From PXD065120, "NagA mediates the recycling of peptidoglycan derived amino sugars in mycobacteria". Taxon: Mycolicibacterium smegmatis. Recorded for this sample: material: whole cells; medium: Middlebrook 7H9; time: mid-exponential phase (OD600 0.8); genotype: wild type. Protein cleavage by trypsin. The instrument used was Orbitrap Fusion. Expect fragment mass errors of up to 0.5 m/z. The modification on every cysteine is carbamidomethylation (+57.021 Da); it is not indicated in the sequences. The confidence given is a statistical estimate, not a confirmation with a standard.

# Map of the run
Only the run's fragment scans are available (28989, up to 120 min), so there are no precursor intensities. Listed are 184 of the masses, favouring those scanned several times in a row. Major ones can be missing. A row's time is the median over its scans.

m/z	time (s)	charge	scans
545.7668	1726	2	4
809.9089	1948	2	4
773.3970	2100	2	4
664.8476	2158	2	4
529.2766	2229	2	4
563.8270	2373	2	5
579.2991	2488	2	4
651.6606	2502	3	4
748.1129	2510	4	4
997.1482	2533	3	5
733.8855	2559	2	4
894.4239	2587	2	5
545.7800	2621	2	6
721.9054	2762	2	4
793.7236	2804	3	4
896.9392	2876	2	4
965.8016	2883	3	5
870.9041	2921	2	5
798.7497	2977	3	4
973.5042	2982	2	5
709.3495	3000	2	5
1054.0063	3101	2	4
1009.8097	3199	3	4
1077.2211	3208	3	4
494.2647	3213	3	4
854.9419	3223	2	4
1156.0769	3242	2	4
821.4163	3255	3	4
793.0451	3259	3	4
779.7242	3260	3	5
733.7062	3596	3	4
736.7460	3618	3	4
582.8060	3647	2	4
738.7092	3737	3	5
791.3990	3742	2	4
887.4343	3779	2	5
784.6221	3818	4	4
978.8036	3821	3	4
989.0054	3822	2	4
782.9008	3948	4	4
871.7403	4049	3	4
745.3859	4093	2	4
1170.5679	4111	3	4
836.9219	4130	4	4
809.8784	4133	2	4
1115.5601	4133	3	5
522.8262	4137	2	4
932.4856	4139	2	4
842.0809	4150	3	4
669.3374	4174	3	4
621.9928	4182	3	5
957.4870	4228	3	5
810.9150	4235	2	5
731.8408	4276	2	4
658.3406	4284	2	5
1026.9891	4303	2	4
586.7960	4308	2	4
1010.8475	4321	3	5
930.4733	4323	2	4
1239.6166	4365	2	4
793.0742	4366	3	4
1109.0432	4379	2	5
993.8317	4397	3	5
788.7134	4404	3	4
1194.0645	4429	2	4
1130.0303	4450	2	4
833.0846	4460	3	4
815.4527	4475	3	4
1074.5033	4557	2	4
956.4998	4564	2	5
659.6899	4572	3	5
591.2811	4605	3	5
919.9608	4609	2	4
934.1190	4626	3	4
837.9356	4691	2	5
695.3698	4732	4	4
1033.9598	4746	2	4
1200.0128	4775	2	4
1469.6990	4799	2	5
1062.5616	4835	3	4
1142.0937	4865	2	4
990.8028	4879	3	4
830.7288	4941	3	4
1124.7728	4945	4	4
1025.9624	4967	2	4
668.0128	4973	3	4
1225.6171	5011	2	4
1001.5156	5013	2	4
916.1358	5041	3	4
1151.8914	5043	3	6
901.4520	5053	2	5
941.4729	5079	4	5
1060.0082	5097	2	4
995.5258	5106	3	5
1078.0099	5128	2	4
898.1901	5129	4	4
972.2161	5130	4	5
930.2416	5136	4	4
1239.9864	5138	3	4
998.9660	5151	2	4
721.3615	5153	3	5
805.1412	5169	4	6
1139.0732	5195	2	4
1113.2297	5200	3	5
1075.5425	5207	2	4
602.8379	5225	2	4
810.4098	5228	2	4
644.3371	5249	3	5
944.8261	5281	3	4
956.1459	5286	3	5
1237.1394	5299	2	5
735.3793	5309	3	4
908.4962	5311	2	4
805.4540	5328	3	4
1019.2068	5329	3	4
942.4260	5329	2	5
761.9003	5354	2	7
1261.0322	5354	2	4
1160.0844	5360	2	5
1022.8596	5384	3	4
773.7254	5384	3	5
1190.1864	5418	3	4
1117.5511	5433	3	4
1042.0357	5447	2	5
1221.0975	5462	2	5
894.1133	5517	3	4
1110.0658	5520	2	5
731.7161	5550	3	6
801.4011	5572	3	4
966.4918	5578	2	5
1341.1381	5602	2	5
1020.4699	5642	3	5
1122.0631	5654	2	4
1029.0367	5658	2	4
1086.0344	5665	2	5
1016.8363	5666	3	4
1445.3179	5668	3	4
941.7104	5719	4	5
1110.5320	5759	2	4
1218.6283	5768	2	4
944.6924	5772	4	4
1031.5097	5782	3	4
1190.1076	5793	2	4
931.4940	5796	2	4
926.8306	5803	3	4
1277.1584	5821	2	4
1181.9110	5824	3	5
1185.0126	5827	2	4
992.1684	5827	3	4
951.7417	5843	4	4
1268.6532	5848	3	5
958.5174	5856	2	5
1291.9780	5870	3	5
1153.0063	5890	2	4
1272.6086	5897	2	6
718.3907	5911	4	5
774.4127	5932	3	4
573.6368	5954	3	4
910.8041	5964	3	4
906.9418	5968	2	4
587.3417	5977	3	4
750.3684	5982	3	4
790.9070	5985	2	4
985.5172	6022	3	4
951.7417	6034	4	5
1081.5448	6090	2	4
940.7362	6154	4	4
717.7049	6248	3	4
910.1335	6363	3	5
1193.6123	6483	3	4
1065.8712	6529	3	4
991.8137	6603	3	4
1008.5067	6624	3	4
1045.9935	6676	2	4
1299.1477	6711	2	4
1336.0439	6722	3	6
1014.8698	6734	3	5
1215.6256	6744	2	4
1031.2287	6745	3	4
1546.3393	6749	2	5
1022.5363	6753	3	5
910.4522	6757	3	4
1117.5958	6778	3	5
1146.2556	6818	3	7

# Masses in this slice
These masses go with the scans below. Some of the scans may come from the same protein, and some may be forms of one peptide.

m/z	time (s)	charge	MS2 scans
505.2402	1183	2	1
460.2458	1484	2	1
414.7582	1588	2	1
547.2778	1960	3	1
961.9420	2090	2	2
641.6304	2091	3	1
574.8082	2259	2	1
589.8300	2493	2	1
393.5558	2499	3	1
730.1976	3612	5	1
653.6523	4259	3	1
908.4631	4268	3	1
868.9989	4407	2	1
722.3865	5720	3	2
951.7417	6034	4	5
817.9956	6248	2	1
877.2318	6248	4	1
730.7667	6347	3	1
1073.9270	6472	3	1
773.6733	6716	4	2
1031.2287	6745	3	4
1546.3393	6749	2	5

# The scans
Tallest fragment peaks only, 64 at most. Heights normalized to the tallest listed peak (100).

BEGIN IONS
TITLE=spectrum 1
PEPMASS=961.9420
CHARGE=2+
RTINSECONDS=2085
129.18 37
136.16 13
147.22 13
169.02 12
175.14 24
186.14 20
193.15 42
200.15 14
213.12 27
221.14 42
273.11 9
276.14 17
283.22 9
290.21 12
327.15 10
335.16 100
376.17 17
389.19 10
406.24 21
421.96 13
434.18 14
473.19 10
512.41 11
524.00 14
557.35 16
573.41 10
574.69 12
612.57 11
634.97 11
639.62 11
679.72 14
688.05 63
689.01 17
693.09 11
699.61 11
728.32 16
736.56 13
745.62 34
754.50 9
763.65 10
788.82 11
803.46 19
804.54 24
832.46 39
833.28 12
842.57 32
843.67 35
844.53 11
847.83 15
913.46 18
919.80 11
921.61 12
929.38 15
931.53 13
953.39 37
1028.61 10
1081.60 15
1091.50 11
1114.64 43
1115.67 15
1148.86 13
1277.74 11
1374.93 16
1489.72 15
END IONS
Potential peptides:
1) GYNVPDYPANPKTDDEK (0.99)
From: Isocitrate dehydrogenase [NADP] (MSMEG_1654, A0QSZ3)
Fragment matches: 335.16: b3, 688.05: y12-18^2+, 1114.64: y10, 193.15: a2, 221.14: b2, 832.46: y7, 129.18: y1-18, 953.39: parent-18^2+, 745.62: y13^2+, 406.24: a4, 276.14: y2, 1115.67: y10 isotope, 1489.72: y13, 434.18: b4, 136.16: immonium Y, 147.22: y1, 736.56: y13-18^2+, 833.28: y7 isotope, 1277.74: y11, 639.62: y11^2+, 1091.50: b10

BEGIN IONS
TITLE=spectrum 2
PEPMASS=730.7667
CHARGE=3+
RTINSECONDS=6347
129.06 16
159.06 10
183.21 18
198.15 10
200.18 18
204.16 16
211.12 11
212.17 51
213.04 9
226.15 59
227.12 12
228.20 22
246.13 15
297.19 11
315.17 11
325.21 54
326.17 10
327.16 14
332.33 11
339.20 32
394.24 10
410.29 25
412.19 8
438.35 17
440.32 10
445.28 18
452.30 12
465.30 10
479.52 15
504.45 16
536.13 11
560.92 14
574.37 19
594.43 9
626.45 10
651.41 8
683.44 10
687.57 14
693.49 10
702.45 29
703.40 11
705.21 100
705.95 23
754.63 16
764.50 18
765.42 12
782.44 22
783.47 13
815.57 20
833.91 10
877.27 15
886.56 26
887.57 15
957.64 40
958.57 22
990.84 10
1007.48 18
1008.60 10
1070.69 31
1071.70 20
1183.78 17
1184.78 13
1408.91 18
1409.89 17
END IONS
Potential peptides:
1) LPNISASVPQLLAAIKELQGK (0.99)
From: Isocitrate dehydrogenase [NADP] (MSMEG_1654, A0QSZ3)
Fragment matches: 705.21: y13^2+, 325.21: b3, 957.64: y9, 1070.69: y10, 702.45: y6, 886.56: y8, 410.29: a4, 958.57: y9 isotope, 782.44: b8, 1071.70: y10 isotope, 815.57: y7, 574.37: y5, 1408.91: y13, 445.28: y4, 183.21: a2, 1007.48: b10, 764.50: b8-18, 438.35: b4, 1409.89: y13 isotope, 1183.78: y11, 504.45: b10^2+, 204.16: y2, 754.63: y14^2+, 877.27: y17^2+, 887.57: y8 isotope, 479.52: y9^2+, 560.92: b11^2+, 1184.78: y11 isotope, 783.47: b8 isotope, 536.13: y10^2+, 315.17: y3-17, 211.12: b2, 297.19: a3, 332.33: y3, 703.40: y6 isotope, 990.84: y19^2+, 1008.60: b10 isotope, 683.44: b7

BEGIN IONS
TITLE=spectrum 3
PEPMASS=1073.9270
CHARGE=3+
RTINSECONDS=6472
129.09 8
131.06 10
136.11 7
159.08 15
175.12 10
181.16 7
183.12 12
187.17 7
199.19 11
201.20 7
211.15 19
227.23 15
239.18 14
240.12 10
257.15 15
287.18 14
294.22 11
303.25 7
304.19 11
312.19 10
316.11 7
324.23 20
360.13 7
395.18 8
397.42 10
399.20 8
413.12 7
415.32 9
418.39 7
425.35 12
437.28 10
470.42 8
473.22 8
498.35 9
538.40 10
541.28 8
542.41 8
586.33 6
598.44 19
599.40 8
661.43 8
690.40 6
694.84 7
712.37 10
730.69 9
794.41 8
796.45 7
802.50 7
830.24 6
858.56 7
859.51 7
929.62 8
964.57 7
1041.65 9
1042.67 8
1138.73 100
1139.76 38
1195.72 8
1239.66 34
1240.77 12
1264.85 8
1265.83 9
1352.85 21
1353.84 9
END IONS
Potential peptides:
1) SAQQPTIIYTLTDEAPLLATYAFLPVVRK (0.90)
From: Isocitrate dehydrogenase [NADP] (MSMEG_1654, A0QSZ3)
Fragment matches: 598.44: y5, 159.08: b2, 287.18: b3, 131.06: a2, 415.32: b4, 599.40: y5 isotope, 1264.85: y11, 129.09: y1-18, 929.62: y8, 858.56: y7, 303.25: y2, 136.11: immonium Y, 830.24: y15^2+

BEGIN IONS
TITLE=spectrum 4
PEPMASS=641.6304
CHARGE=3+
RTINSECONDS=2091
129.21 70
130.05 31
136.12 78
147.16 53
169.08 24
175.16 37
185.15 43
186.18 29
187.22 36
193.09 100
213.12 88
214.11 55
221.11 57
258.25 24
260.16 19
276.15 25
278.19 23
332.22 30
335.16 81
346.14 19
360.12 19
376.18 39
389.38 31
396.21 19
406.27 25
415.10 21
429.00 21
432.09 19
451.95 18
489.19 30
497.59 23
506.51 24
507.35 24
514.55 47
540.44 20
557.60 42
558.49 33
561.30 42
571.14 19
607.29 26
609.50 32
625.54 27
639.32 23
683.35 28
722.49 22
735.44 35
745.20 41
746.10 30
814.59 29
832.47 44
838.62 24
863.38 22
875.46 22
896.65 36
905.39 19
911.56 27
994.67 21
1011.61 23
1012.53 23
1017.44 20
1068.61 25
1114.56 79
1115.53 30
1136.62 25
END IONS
Same neutral mass as scan 1, in a different charge state and at about the same time. Shared peaks include scan 1's b2, b3, y1, y2, y7, y10, y11^2+ and y13^2+.
Potential peptides:
1) GYNVPDYPANPKTDDEK (0.99)
From: Isocitrate dehydrogenase [NADP] (MSMEG_1654, A0QSZ3)
Fragment matches: 193.09: a2, 335.16: b3, 1114.56: y10, 136.12: immonium Y, 129.21: y1-18, 221.11: b2, 147.16: y1, 832.47: y7, 557.60: y10^2+, 745.20: y13^2+, 735.44: y6, 489.19: y4-17 or b9^2+, 1115.53: y10 isotope, 607.29: y5, 276.15: y2, 406.27: a4, 258.25: y2-18, 497.59: y13^3+, 639.32: y11^2+, 1017.44: y9

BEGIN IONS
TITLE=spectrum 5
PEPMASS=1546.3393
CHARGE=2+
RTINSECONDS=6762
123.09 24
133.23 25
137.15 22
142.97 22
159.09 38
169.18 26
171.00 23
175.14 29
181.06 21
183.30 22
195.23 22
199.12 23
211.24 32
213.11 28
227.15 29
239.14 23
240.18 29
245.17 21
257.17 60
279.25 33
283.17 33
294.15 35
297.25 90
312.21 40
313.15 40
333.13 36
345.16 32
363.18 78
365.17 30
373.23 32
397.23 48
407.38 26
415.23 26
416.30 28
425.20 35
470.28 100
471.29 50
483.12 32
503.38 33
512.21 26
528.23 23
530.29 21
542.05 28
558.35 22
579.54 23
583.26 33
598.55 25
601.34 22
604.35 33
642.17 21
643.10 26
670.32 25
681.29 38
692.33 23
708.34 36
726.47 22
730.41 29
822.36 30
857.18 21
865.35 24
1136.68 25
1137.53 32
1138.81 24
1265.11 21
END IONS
Relative to scan 3, this peptide measures about 128.10 Da lighter. Shared peaks include that scan's b2 and b4. Moved by the same mass: that scan's y2 to 175.14 (y1 here), y5 to 470.28 (y4 here), y7 to 730.41 (y6 here), y11 to 1136.68 (y10 here).
Potential peptides:
1) SAQQPTIIYTLTDEAPLLATYAFLPVVR (0.90)
From: Isocitrate dehydrogenase [NADP] (MSMEG_1654, A0QSZ3)
Fragment matches: 470.28: y4, 397.23: b4-18, 159.09: b2, 708.34: b7-18, 583.26: y5, 373.23: y3, 822.36: b8-17, 175.14: y1, 730.41: y6, 415.23: b4, 512.21: b5, 1136.68: y10, 726.47: b7

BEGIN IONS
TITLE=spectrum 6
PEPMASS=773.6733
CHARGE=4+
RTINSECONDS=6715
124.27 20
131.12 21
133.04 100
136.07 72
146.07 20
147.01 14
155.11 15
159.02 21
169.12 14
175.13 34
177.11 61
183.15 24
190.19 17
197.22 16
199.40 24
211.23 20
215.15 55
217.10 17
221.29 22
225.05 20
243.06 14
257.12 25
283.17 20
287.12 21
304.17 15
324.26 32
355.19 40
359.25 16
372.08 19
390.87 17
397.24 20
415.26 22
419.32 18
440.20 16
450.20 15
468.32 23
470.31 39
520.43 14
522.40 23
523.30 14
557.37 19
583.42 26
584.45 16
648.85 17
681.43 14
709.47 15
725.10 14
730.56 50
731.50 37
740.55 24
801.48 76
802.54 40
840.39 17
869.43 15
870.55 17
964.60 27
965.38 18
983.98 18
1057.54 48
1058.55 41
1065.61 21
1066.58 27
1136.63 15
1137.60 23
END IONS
The same neutral mass as scan 5, in a different charge state. Shared peaks include that scan's b2, b4, y1, y4, y5, y6 and y10.
Potential peptides:
1) SAQQPTIIYTLTDEAPLLATYAFLPVVR (0.90)
From: Isocitrate dehydrogenase [NADP] (MSMEG_1654, A0QSZ3)
Fragment matches: 801.48: y7, 136.07: immonium Y, 730.56: y6, 802.54: y7 isotope, 355.19: y3-18, 470.31: y4, 175.13: y1, 964.60: y8, 583.42: y5, 415.26: b4, 1065.61: y9, 159.02: b2, 287.12: b3, 131.12: a2, 397.24: b4-18, 1136.63: y10

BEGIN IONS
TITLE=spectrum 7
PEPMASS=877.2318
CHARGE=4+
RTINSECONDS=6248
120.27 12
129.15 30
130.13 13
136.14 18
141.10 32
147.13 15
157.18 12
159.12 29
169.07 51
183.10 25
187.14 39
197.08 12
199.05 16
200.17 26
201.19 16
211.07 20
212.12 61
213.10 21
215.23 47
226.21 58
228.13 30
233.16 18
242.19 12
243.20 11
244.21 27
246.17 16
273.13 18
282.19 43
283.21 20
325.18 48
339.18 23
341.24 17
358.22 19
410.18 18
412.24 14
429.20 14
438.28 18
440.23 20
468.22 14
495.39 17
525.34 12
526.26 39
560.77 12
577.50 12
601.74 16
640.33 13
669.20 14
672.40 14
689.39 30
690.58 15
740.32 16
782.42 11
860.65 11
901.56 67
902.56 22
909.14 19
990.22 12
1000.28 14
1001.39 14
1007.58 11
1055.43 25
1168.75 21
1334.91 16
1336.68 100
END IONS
Against scan 2, the neutral mass is about 1315.62 Da heavier. The peaks in common include that scan's b2, b3, b4, b8 and b10.
Potential peptides:
1) LPNISASVPQLLAAIKELQGKGYNVPDYPANPK (0.90)
From: Isocitrate dehydrogenase [NADP] (MSMEG_1654, A0QSZ3)
Fragment matches: 901.56: y8, 226.21: y2-18, 325.18: b3, 215.23: y4^2+, 526.26: y5, 689.39: y6, 129.15: y1-18, 244.21: y2, 183.10: a2, 902.56: y8 isotope, 211.07: b2, 358.22: y3, 909.14: y25^3+, 438.28: b4, 136.14: immonium Y, 341.24: y3-17, 147.13: y1, 690.58: y6 isotope, 429.20: y4, 672.40: y6-17, 412.24: y4-17, 525.34: b5, 1007.58: b10, 782.42: b8

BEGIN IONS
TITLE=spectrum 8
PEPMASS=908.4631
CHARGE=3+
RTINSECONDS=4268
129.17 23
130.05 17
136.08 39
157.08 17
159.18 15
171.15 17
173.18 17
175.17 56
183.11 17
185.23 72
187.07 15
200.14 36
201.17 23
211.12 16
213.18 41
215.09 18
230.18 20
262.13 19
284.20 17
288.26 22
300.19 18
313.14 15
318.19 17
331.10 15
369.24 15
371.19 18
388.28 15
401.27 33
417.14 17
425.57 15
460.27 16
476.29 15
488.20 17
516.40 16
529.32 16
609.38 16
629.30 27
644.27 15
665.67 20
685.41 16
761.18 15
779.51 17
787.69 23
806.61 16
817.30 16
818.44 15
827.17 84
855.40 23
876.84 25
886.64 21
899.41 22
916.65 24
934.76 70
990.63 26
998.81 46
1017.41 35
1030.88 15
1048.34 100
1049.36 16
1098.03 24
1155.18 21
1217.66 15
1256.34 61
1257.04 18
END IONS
Potential peptides:
1) VISDDVVQSQPWTGRPGAALGEAVDR (0.90)
From: Anthranilate synthase component I (MSMEG_4524, A0R0V8)
Fragment matches: 1048.34: y20^2+, 827.17: y16^2+, 185.23: a2, 934.76: y18^2+, 1256.34: y24^2+, 175.17: y1, 998.81: y19^2+, 213.18: b2, 629.30: b6, 1098.03: y21^2+, 1155.18: y22^2+, 300.19: b3, 371.19: y3-18, 157.08: y1-18, 460.27: y4, 685.41: y14^2+, 159.18: immonium W, 1217.66: b24^2+

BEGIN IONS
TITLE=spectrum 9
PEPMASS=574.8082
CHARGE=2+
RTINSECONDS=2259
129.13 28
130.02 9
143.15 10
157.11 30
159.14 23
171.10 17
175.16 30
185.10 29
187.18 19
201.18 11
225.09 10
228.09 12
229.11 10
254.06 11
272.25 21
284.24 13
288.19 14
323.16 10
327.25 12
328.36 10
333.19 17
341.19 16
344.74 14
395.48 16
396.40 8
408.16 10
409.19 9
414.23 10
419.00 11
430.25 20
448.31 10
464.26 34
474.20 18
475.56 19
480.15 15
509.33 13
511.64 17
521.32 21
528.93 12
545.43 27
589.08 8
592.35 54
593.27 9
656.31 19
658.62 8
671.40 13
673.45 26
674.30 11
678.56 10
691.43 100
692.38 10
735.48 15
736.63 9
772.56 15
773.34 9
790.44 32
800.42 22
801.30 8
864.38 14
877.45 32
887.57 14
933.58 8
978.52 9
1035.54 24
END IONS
Potential peptides:
1) LGTSVVQMSAR (0.99)
From: FMN-dependent monooxygenase (MSMEG_5920, A0R4Q8)
Fragment matches: 691.43: y6, 592.35: y5, 464.26: y4, 877.45: y8, 790.44: y7, 175.16: y1, 157.11: y1-18, 1035.54: y10, 272.25: b3, 430.25: a5 or y8-18^2+, 171.10: b2, 333.19: y3, 341.19: b4-18, 692.38: y6 isotope, 143.15: a2, 593.27: y5 isotope, 978.52: y9

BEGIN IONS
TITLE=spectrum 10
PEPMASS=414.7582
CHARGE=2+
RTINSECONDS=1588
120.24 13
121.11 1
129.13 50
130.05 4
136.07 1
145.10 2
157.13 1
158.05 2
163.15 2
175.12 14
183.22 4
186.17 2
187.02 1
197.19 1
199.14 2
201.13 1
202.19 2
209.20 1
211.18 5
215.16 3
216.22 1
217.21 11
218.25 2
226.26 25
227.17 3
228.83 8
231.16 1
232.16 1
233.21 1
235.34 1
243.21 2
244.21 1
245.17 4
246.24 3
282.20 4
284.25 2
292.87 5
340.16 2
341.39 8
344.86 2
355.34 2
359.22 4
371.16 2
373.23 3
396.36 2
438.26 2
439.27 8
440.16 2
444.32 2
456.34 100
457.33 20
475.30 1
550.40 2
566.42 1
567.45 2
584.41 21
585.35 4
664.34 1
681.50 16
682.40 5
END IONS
Potential peptides:
1) FPKPLAR (0.99)
From: FMN-dependent monooxygenase (MSMEG_5920, A0R4Q8)
Fragment matches: 456.34: y4, 584.41: y5, 457.33: y4 isotope, 681.50: y6, 175.12: y1, 217.21: a2, 228.83: y4^2+, 439.27: y4-17, 682.40: y6 isotope, 245.17: b2, 585.35: y5 isotope, 359.22: y3, 373.23: b3, 438.26: y4-18, 440.16: y4-17 isotope, 158.05: y1-17

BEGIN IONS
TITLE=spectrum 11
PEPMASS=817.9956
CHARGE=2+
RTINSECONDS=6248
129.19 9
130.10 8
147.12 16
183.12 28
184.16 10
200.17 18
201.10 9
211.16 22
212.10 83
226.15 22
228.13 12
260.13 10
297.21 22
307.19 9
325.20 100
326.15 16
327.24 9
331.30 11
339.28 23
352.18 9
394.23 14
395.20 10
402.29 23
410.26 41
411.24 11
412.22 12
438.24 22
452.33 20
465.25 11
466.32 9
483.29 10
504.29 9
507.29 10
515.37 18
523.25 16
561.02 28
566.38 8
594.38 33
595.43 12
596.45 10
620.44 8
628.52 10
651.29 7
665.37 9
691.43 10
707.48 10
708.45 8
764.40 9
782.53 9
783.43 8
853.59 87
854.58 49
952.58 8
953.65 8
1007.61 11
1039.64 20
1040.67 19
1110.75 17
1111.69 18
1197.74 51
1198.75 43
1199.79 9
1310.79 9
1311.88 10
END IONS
Relative to scan 2, the neutral mass is about 555.30 Da lighter. The peaks in common include scan 2's b2, b3, b4, b8 and b10. Moved by the same mass: scan 2's y6 to 147.12 (y1 here), y7 to 260.13 (y2 here), y8 to 331.30 (y3 here), y9 to 402.29 (y4 here), y10 to 515.37 (y5 here).
Potential peptides:
1) LPNISASVPQLLAAIK (0.99)
From: Isocitrate dehydrogenase [NADP] (MSMEG_1654, A0QSZ3)
Fragment matches: 325.20: b3, 853.59: y8, 1197.74: y12, 854.58: y8 isotope, 1198.75: y12 isotope, 410.26: a4, 183.12: a2, 402.29: y4, 211.16: b2, 297.21: a3, 438.24: b4, 1039.64: y10, 515.37: y5, 1110.75: y11, 147.12: y1, 1007.61: b10, 331.30: y3, 260.13: y2, 507.29: b5-18, 628.52: y6, 665.37: b7-18, 307.19: b3-18, 1310.79: y13, 764.40: b8-18, 129.19: y1-18, 782.53: b8, 952.58: y9

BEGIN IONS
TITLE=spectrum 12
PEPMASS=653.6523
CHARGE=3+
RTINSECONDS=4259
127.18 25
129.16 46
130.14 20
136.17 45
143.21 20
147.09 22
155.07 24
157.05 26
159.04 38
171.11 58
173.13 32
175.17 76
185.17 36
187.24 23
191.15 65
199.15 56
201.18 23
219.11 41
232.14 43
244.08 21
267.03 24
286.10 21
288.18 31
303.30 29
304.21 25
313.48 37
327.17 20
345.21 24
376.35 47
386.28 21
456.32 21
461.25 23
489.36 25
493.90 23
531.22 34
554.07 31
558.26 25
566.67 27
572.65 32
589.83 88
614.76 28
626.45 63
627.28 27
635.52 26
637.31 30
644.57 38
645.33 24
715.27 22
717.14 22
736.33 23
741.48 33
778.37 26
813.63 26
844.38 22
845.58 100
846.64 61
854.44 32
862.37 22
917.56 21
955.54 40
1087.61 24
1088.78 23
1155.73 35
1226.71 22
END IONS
Potential peptides:
1) TPTACAMASLTLDHLSGGR (0.99)
From: FMN-dependent monooxygenase (MSMEG_5920, A0R4Q8)
Fragment matches: 175.17: y1, 626.45: y6, 171.11: a2, 199.15: b2, 376.35: y4, 232.14: y2, 955.54: y9, 1155.73: y11, 531.22: b5, 741.48: y7, 854.44: y8, 554.07: y16^3+, 627.28: y6 isotope, 157.05: y1-18, 489.36: y5, 493.90: b10-18^2+, 736.33: b14^2+, 1226.71: y12, 715.27: b7-18 or y14^2+, 386.28: y11^3+

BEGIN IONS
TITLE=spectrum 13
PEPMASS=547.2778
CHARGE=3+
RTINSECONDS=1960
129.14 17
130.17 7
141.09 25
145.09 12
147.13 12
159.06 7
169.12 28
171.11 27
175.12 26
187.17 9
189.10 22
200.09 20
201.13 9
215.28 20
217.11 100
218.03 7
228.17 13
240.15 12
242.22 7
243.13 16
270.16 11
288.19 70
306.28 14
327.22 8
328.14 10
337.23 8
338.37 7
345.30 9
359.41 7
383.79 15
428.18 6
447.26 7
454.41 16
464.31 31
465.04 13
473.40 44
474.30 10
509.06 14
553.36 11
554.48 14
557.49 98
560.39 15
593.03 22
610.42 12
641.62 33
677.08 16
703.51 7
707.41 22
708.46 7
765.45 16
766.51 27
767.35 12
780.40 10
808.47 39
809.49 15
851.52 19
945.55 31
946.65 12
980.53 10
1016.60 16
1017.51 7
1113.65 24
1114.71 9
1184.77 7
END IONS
Potential peptides:
1) TDAAPAPAHTFSQGIR (0.99)
From: Endoribonuclease L-PSP, putative (MSMEG_3782, A0QYT8)
Fragment matches: 217.11: b2, 557.49: y10^2+, 288.19: b3 or y2, 473.40: y4 or y8^2+, 808.47: y7, 641.62: y12^2+, 464.31: y8-18^2+, 945.55: y8, 175.12: y1, 1113.65: y10, 593.03: y11^2+, 189.10: a2, 707.41: y6, 677.08: y13^2+ or b14^2+, 1016.60: y9, 809.49: y7 isotope, 560.39: y5, 509.06: y9^2+, 946.65: y8 isotope, 270.16: b3-18 or y2-18, 1114.71: y10 isotope, 345.30: y3, 327.22: y3-18, 1017.51: y9 isotope, 1184.77: y11, 708.46: y6 isotope, 703.51: y14-18^2+

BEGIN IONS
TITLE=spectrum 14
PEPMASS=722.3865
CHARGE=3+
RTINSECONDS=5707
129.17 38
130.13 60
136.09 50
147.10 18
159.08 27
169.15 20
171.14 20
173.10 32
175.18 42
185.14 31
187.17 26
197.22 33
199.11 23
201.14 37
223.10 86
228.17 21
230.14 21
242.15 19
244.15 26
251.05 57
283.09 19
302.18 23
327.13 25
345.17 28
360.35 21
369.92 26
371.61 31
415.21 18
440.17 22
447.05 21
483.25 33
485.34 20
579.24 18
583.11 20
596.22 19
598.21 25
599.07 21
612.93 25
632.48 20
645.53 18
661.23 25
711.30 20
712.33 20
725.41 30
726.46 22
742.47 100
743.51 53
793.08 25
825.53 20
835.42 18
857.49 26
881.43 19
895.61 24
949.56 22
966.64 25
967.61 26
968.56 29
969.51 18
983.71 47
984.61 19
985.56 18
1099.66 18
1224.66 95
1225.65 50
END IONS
Potential peptides:
1) VPDNLGELGALTQDPSANIIK (0.99)
From: Isocitrate dehydrogenase [NADP] (MSMEG_1654, A0QSZ3)
Fragment matches: 742.47: y7, 743.51: y7 isotope, 129.17: y1-18, 197.22: b2, 725.41: b7, 968.56: y9-17, 967.61: y9-18, 187.17: y3^2+, 857.49: y8, 966.64: b10, 895.61: b9, 169.15: a2, 596.22: b6, 242.15: y2-18, 579.24: b6-17, 969.51: y9-17 isotope, 147.10: y1, 645.53: y6

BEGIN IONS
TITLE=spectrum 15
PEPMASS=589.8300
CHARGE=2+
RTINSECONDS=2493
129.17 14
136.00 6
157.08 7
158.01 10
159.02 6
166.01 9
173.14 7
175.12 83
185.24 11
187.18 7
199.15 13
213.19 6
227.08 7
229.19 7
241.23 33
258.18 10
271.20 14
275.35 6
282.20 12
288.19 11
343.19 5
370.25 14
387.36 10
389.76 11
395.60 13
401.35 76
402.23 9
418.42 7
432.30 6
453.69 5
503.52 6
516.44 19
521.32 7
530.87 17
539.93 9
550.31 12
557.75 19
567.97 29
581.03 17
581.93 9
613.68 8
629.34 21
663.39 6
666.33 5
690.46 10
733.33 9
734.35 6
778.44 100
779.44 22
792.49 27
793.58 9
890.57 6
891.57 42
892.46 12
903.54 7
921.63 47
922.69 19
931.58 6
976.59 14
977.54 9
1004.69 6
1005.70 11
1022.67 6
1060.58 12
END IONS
Potential peptides:
1) TREYIDIIR (0.99)
From: FMN-dependent monooxygenase (MSMEG_5920, A0R4Q8)
Fragment matches: 778.44: b6, 175.12: y1, 401.35: y3, 921.63: y7, 891.57: b7, 241.23: b2-17, 792.49: y6, 779.44: b6 isotope, 629.34: y5, 922.69: y7 isotope, 516.44: y4, 581.03: parent-18^2+, 271.20: y2-17, 370.25: b3-17, 976.59: a8, 892.46: b7 isotope, 1060.58: y8-17, 550.31: b4, 288.19: y2, 389.76: b6^2+, 387.36: b3, 258.18: b2, 402.23: y3 isotope, 793.58: y6 isotope, 903.54: y7-18, 157.08: y1-18, 136.00: immonium Y, 663.39: b5, 1004.69: b8

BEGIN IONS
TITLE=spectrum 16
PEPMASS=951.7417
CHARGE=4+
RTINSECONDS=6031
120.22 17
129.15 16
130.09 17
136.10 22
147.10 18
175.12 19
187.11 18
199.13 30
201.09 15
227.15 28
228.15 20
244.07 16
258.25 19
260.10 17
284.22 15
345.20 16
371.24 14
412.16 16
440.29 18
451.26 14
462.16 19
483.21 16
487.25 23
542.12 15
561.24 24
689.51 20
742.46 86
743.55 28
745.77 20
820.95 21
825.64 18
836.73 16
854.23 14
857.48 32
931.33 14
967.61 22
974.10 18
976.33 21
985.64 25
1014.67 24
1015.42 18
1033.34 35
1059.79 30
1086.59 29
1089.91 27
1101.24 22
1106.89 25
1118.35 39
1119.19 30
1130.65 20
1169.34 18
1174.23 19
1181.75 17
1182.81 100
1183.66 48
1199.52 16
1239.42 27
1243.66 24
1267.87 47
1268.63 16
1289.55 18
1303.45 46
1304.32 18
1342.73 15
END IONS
Compared with scan 14, this peptide measures about 1638.80 Da heavier. Shared peaks include scan 14's y1, y3^2+, y7 and y8.
Potential peptides:
1) ILAEFGDHLTEEQRVPDNLGELGALTQDPSANIIK (0.99)
From: Isocitrate dehydrogenase [NADP] (MSMEG_1654, A0QSZ3)
Fragment matches: 1182.81: b21^2+, 742.46: y7, 1267.87: b23^2+, 1303.45: b24^2+, 1118.35: b20^2+, 1033.34: b18^2+ or y20^2+, 857.48: y8, 199.13: a2, 1086.59: y10, 743.55: y7 isotope, 227.15: b2, 1239.42: b22^2+, 985.64: y9, 1106.89: b31^3+, 487.25: y4, 1289.55: y24^2+, 147.10: y1, 187.11: y3^2+, 130.09: y1-17, 260.10: y2, 120.22: immonium F, 129.15: y1-18

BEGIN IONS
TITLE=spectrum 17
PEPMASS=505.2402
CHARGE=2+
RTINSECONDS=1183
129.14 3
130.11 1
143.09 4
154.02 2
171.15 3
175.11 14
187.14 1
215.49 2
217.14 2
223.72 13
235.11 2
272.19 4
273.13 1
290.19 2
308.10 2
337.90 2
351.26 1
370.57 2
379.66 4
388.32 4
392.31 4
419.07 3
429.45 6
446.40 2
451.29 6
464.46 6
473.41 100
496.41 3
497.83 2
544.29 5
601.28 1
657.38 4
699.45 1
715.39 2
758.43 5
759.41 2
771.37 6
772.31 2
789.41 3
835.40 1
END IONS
Potential peptides:
1) SM(ox)TLDRDR (0.99)
From: Isocitrate dehydrogenase [NADP] (MSMEG_1654, A0QSZ3)
Fragment matches: 175.11: y1, 758.43: y6-17, 544.29: y4-17, 388.32: y6^2+, 657.38: y5-17, 496.41: parent-18^2+, 235.11: b2, 446.40: y3, 337.90: y5^2+, 290.19: y2, 759.41: y6-17 isotope

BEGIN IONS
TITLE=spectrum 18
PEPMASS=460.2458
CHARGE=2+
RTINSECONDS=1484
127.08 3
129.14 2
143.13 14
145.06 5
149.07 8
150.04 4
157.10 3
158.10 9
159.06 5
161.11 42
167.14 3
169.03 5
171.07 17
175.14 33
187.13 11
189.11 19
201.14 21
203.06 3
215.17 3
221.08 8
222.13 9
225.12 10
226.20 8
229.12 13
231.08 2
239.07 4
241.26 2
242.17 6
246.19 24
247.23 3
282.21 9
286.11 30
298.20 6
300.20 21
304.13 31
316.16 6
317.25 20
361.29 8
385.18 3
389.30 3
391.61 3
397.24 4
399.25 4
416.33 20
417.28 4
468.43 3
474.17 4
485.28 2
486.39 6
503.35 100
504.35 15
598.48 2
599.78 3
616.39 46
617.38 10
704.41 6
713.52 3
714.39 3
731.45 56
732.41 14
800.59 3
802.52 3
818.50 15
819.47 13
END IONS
Potential peptides:
1) TSDISVAAR (0.99)
From: Isocitrate dehydrogenase [NADP] (MSMEG_1654, A0QSZ3)
Fragment matches: 503.35: y5, 731.45: y7, 616.39: y6, 161.11: a2, 175.14: y1, 304.13: b3, 286.11: b3-18, 246.19: y2, 300.20: y3-17, 416.33: y4, 317.25: y3, 189.11: b2, 171.07: b2-18, 818.50: y8, 732.41: y7 isotope, 229.12: y2-17, 617.38: y6 isotope, 158.10: y1-17, 417.28: b4, 714.39: y7-17, 157.10: y1-18, 713.52: y7-18, 485.28: y5-18, 598.48: y6-18

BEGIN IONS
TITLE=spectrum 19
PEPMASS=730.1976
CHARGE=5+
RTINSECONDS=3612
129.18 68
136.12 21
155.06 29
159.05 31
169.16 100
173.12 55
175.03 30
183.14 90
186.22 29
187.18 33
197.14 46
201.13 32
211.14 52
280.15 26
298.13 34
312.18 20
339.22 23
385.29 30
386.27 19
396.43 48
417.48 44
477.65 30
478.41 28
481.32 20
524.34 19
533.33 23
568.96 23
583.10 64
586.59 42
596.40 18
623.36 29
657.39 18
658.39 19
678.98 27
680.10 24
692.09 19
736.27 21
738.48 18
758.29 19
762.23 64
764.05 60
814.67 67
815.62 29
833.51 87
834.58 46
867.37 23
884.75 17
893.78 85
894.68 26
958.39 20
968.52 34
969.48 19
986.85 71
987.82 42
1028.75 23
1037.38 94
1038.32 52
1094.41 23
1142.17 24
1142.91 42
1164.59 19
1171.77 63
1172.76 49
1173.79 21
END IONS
Potential peptides:
1) EAPVTSDGPHYPLPLTGEGTTGLGKPLKPITHPLR (0.99)
From: FMN-dependent monooxygenase (MSMEG_5920, A0R4Q8)
Fragment matches: 1037.38: y20^2+, 833.51: y7, 893.78: y17^2+, 986.85: y19^2+, 814.67: y15^2+, 1171.77: y10, 764.05: y14^2+, 173.12: a2, 1172.76: y10 isotope, 834.58: y7 isotope, 417.48: y7^2+, 586.59: y10^2+, 298.13: b3, 201.13: b2, 175.03: y1, 385.29: y3, 623.36: y5, 678.98: y12^2+, 280.15: b3-18, 1142.17: y22^2+, 867.37: b17^2+, 136.12: immonium Y, 736.27: y6, 312.18: y5^2+, 958.39: y18^2+ or y27-18^3+, 658.39: y19^3+, 692.09: y20^3+, 596.40: y17^3+, 884.75: y17-18^2+

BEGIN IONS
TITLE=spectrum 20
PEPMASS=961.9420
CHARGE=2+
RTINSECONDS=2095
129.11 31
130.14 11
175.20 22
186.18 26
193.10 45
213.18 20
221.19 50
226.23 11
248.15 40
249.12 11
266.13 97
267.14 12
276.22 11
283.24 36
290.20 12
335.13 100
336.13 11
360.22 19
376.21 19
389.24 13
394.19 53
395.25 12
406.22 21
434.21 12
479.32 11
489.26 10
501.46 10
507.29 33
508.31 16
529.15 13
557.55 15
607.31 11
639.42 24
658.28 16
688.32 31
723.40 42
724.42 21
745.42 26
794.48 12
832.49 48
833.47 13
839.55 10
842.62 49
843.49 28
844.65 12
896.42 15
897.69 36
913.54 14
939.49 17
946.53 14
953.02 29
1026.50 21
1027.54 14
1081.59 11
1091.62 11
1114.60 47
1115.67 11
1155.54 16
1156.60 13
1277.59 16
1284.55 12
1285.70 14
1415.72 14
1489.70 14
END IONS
The same precursor as scan 1 and at about the same time. Recurring here: scan 1's b10, y2, y7, y10, y11, y11^2+, y13 and y13^2+.
Potential peptides:
1) GYNVPDYPANPKTDDEK (0.99)
From: Isocitrate dehydrogenase [NADP] (MSMEG_1654, A0QSZ3)
Fragment matches: 335.13: b3, 221.19: b2, 832.49: y7, 1114.60: y10, 193.10: a2, 129.11: y1-18, 953.02: parent-18^2+, 745.42: y13^2+, 639.42: y11^2+, 406.22: a4, 1277.59: y11, 946.53: y8, 1489.70: y13, 833.47: y7 isotope, 434.21: b4, 607.31: y5, 276.22: y2, 1115.67: y10 isotope, 1091.62: b10, 489.26: y4-17

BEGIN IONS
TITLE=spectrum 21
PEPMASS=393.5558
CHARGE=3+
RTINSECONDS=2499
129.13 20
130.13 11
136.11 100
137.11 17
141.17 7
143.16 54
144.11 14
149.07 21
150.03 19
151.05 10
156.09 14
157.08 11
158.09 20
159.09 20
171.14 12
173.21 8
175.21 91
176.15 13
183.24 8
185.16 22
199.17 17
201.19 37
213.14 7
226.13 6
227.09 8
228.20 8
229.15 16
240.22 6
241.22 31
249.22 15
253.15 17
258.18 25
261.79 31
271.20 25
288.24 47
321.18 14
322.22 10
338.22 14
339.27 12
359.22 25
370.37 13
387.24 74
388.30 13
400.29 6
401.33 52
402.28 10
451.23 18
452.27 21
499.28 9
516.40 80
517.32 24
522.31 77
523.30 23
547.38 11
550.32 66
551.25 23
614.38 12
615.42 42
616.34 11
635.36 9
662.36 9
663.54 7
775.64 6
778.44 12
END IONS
Same neutral mass as scan 15, at another charge and at about the same time. The peaks in common include scan 15's b2, b3, b4, b6, y1, y2, y3 and y4.
Potential peptides:
1) TREYIDIIR (0.99)
From: FMN-dependent monooxygenase (MSMEG_5920, A0R4Q8)
Fragment matches: 136.11: immonium Y, 175.21: y1, 516.40: y4, 387.24: b3, 550.32: b4, 401.33: y3, 288.24: y2, 201.19: y3^2+, 271.20: y2-17, 258.18: b2, 359.22: a3, 517.32: y4 isotope, 551.25: b4 isotope, 158.09: y1-17, 388.30: b3 isotope, 778.44: b6, 402.28: y3 isotope, 240.22: b2-18

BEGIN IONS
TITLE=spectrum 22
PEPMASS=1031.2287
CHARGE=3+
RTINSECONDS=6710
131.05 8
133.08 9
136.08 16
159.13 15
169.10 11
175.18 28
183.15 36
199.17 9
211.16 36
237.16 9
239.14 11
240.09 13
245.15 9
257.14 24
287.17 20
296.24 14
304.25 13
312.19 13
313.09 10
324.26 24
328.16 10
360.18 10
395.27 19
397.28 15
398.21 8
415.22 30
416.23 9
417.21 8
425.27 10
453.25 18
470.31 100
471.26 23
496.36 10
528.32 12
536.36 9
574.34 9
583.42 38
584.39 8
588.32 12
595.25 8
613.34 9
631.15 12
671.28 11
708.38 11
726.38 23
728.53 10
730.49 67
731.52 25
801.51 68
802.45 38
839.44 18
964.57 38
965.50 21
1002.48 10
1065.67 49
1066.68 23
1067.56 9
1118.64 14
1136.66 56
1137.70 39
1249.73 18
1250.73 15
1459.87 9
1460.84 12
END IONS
Same neutral mass as scan 6, in a different charge state and at about the same time. Shared peaks include scan 6's y1, y4, y5, y6, y7, y8, y9 and y10.
Potential peptides:
1) SAQQPTIIYTLTDEAPLLATYAFLPVVR (0.99)
From: Isocitrate dehydrogenase [NADP] (MSMEG_1654, A0QSZ3)
Fragment matches: 470.31: y4, 801.51: y7, 730.49: y6, 1136.66: y10, 1065.67: y9, 1137.70: y10 isotope, 802.45: y7 isotope, 583.42: y5, 964.57: y8, 415.22: b4, 175.18: y1, 731.52: y6 isotope, 257.14: y2-17, 726.38: b7, 1066.68: y9 isotope, 471.26: y4 isotope, 965.50: y8 isotope, 287.17: b3, 839.44: b8, 1249.73: y11, 453.25: y4-17, 136.08: immonium Y, 159.13: b2, 1250.73: y11 isotope, 397.28: b4-18, 708.38: b7-18, 1002.48: b9, 1459.87: y13, 613.34: b6, 416.23: b4 isotope, 131.05: a2, 584.39: y5 isotope, 595.25: b6-18

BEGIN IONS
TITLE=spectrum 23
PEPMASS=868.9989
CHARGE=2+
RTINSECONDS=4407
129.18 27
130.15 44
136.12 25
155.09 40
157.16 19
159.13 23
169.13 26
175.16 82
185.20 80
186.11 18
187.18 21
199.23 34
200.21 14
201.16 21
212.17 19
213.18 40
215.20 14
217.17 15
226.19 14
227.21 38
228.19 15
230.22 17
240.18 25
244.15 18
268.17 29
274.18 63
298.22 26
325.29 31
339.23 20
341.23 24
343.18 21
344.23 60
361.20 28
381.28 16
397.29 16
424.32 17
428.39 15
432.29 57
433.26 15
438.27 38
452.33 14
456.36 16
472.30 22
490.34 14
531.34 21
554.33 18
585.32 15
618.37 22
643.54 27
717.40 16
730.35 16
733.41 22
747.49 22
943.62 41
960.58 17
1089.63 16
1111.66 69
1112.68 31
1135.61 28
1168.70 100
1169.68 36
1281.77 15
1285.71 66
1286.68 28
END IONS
Potential peptides:
1) LLAGTIGPAPVSTAVDVR (0.99)
From: Anthranilate synthase component I (MSMEG_4524, A0R0V8)
Fragment matches: 1168.70: y12, 175.16: y1, 1111.66: y11, 274.18: y2, 943.62: y9, 438.27: b5-18, 227.21: b2, 1169.68: y12 isotope, 199.23: a2, 1112.68: y11 isotope, 298.22: b3, 472.30: y9^2+, 747.49: y7, 157.16: y1-18, 456.36: b5, 730.35: y7-17, 428.39: a5, 1281.77: y13

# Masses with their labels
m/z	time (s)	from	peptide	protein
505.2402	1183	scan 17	SM(ox)TLDRDR	Isocitrate dehydrogenase [NADP] (A0QSZ3)
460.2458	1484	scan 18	TSDISVAAR	Isocitrate dehydrogenase [NADP] (A0QSZ3)
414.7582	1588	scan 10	FPKPLAR	FMN-dependent monooxygenase (A0R4Q8)
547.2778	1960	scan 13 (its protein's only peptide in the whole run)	TDAAPAPAHTFSQGIR	Endoribonuclease L-PSP, putative (A0QYT8) (rests on one peptide)
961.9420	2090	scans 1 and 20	GYNVPDYPANPKTDDEK	Isocitrate dehydrogenase [NADP] (A0QSZ3)
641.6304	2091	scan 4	GYNVPDYPANPKTDDEK	Isocitrate dehydrogenase [NADP] (A0QSZ3)
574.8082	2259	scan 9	LGTSVVQMSAR	FMN-dependent monooxygenase (A0R4Q8)
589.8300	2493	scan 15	TREYIDIIR	FMN-dependent monooxygenase (A0R4Q8)
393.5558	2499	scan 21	TREYIDIIR	FMN-dependent monooxygenase (A0R4Q8)
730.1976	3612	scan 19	EAPVTSDGPHYPLPLTGEGTTGLGKPLKPITHPLR	FMN-dependent monooxygenase (A0R4Q8)
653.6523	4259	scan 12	TPTACAMASLTLDHLSGGR	FMN-dependent monooxygenase (A0R4Q8)
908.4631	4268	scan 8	VISDDVVQSQPWTGRPGAALGEAVDR	Anthranilate synthase component I (A0R0V8)
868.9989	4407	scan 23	LLAGTIGPAPVSTAVDVR	Anthranilate synthase component I (A0R0V8)
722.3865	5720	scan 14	VPDNLGELGALTQDPSANIIK	Isocitrate dehydrogenase [NADP] (A0QSZ3)
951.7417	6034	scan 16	ILAEFGDHLTEEQRVPDNLGELGALTQDPSANIIK	Isocitrate dehydrogenase [NADP] (A0QSZ3)
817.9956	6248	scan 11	LPNISASVPQLLAAIK	Isocitrate dehydrogenase [NADP] (A0QSZ3)
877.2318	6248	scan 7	LPNISASVPQLLAAIKELQGKGYNVPDYPANPK	Isocitrate dehydrogenase [NADP] (A0QSZ3)
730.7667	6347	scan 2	LPNISASVPQLLAAIKELQGK	Isocitrate dehydrogenase [NADP] (A0QSZ3)
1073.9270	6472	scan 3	SAQQPTIIYTLTDEAPLLATYAFLPVVRK	Isocitrate dehydrogenase [NADP] (A0QSZ3)
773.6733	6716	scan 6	SAQQPTIIYTLTDEAPLLATYAFLPVVR	Isocitrate dehydrogenase [NADP] (A0QSZ3)
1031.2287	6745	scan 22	SAQQPTIIYTLTDEAPLLATYAFLPVVR	Isocitrate dehydrogenase [NADP] (A0QSZ3)
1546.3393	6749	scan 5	SAQQPTIIYTLTDEAPLLATYAFLPVVR	Isocitrate dehydrogenase [NADP] (A0QSZ3)

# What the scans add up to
- Scans 1, 2, 3, 4, 5, 6, 7, 11, 14, 16, 17, 18, 20 and 22: 10 peptides of Isocitrate dehydrogenase [NADP] (MSMEG_1654, A0QSZ3). These scans cover residues 2-30, 41-122 and 189-196 of its 743 residues.
- Scans 8 and 23: 2 peptides of Anthranilate synthase component I (MSMEG_4524, A0R0V8). These scans cover residues 73-98 and 164-181 of its 450 residues.
- Scans 9, 10, 12, 15, 19 and 21: 5 peptides of FMN-dependent monooxygenase (MSMEG_5920, A0R4Q8). These scans cover residues 59-88, 109-124 and 130-164 of its 343 residues.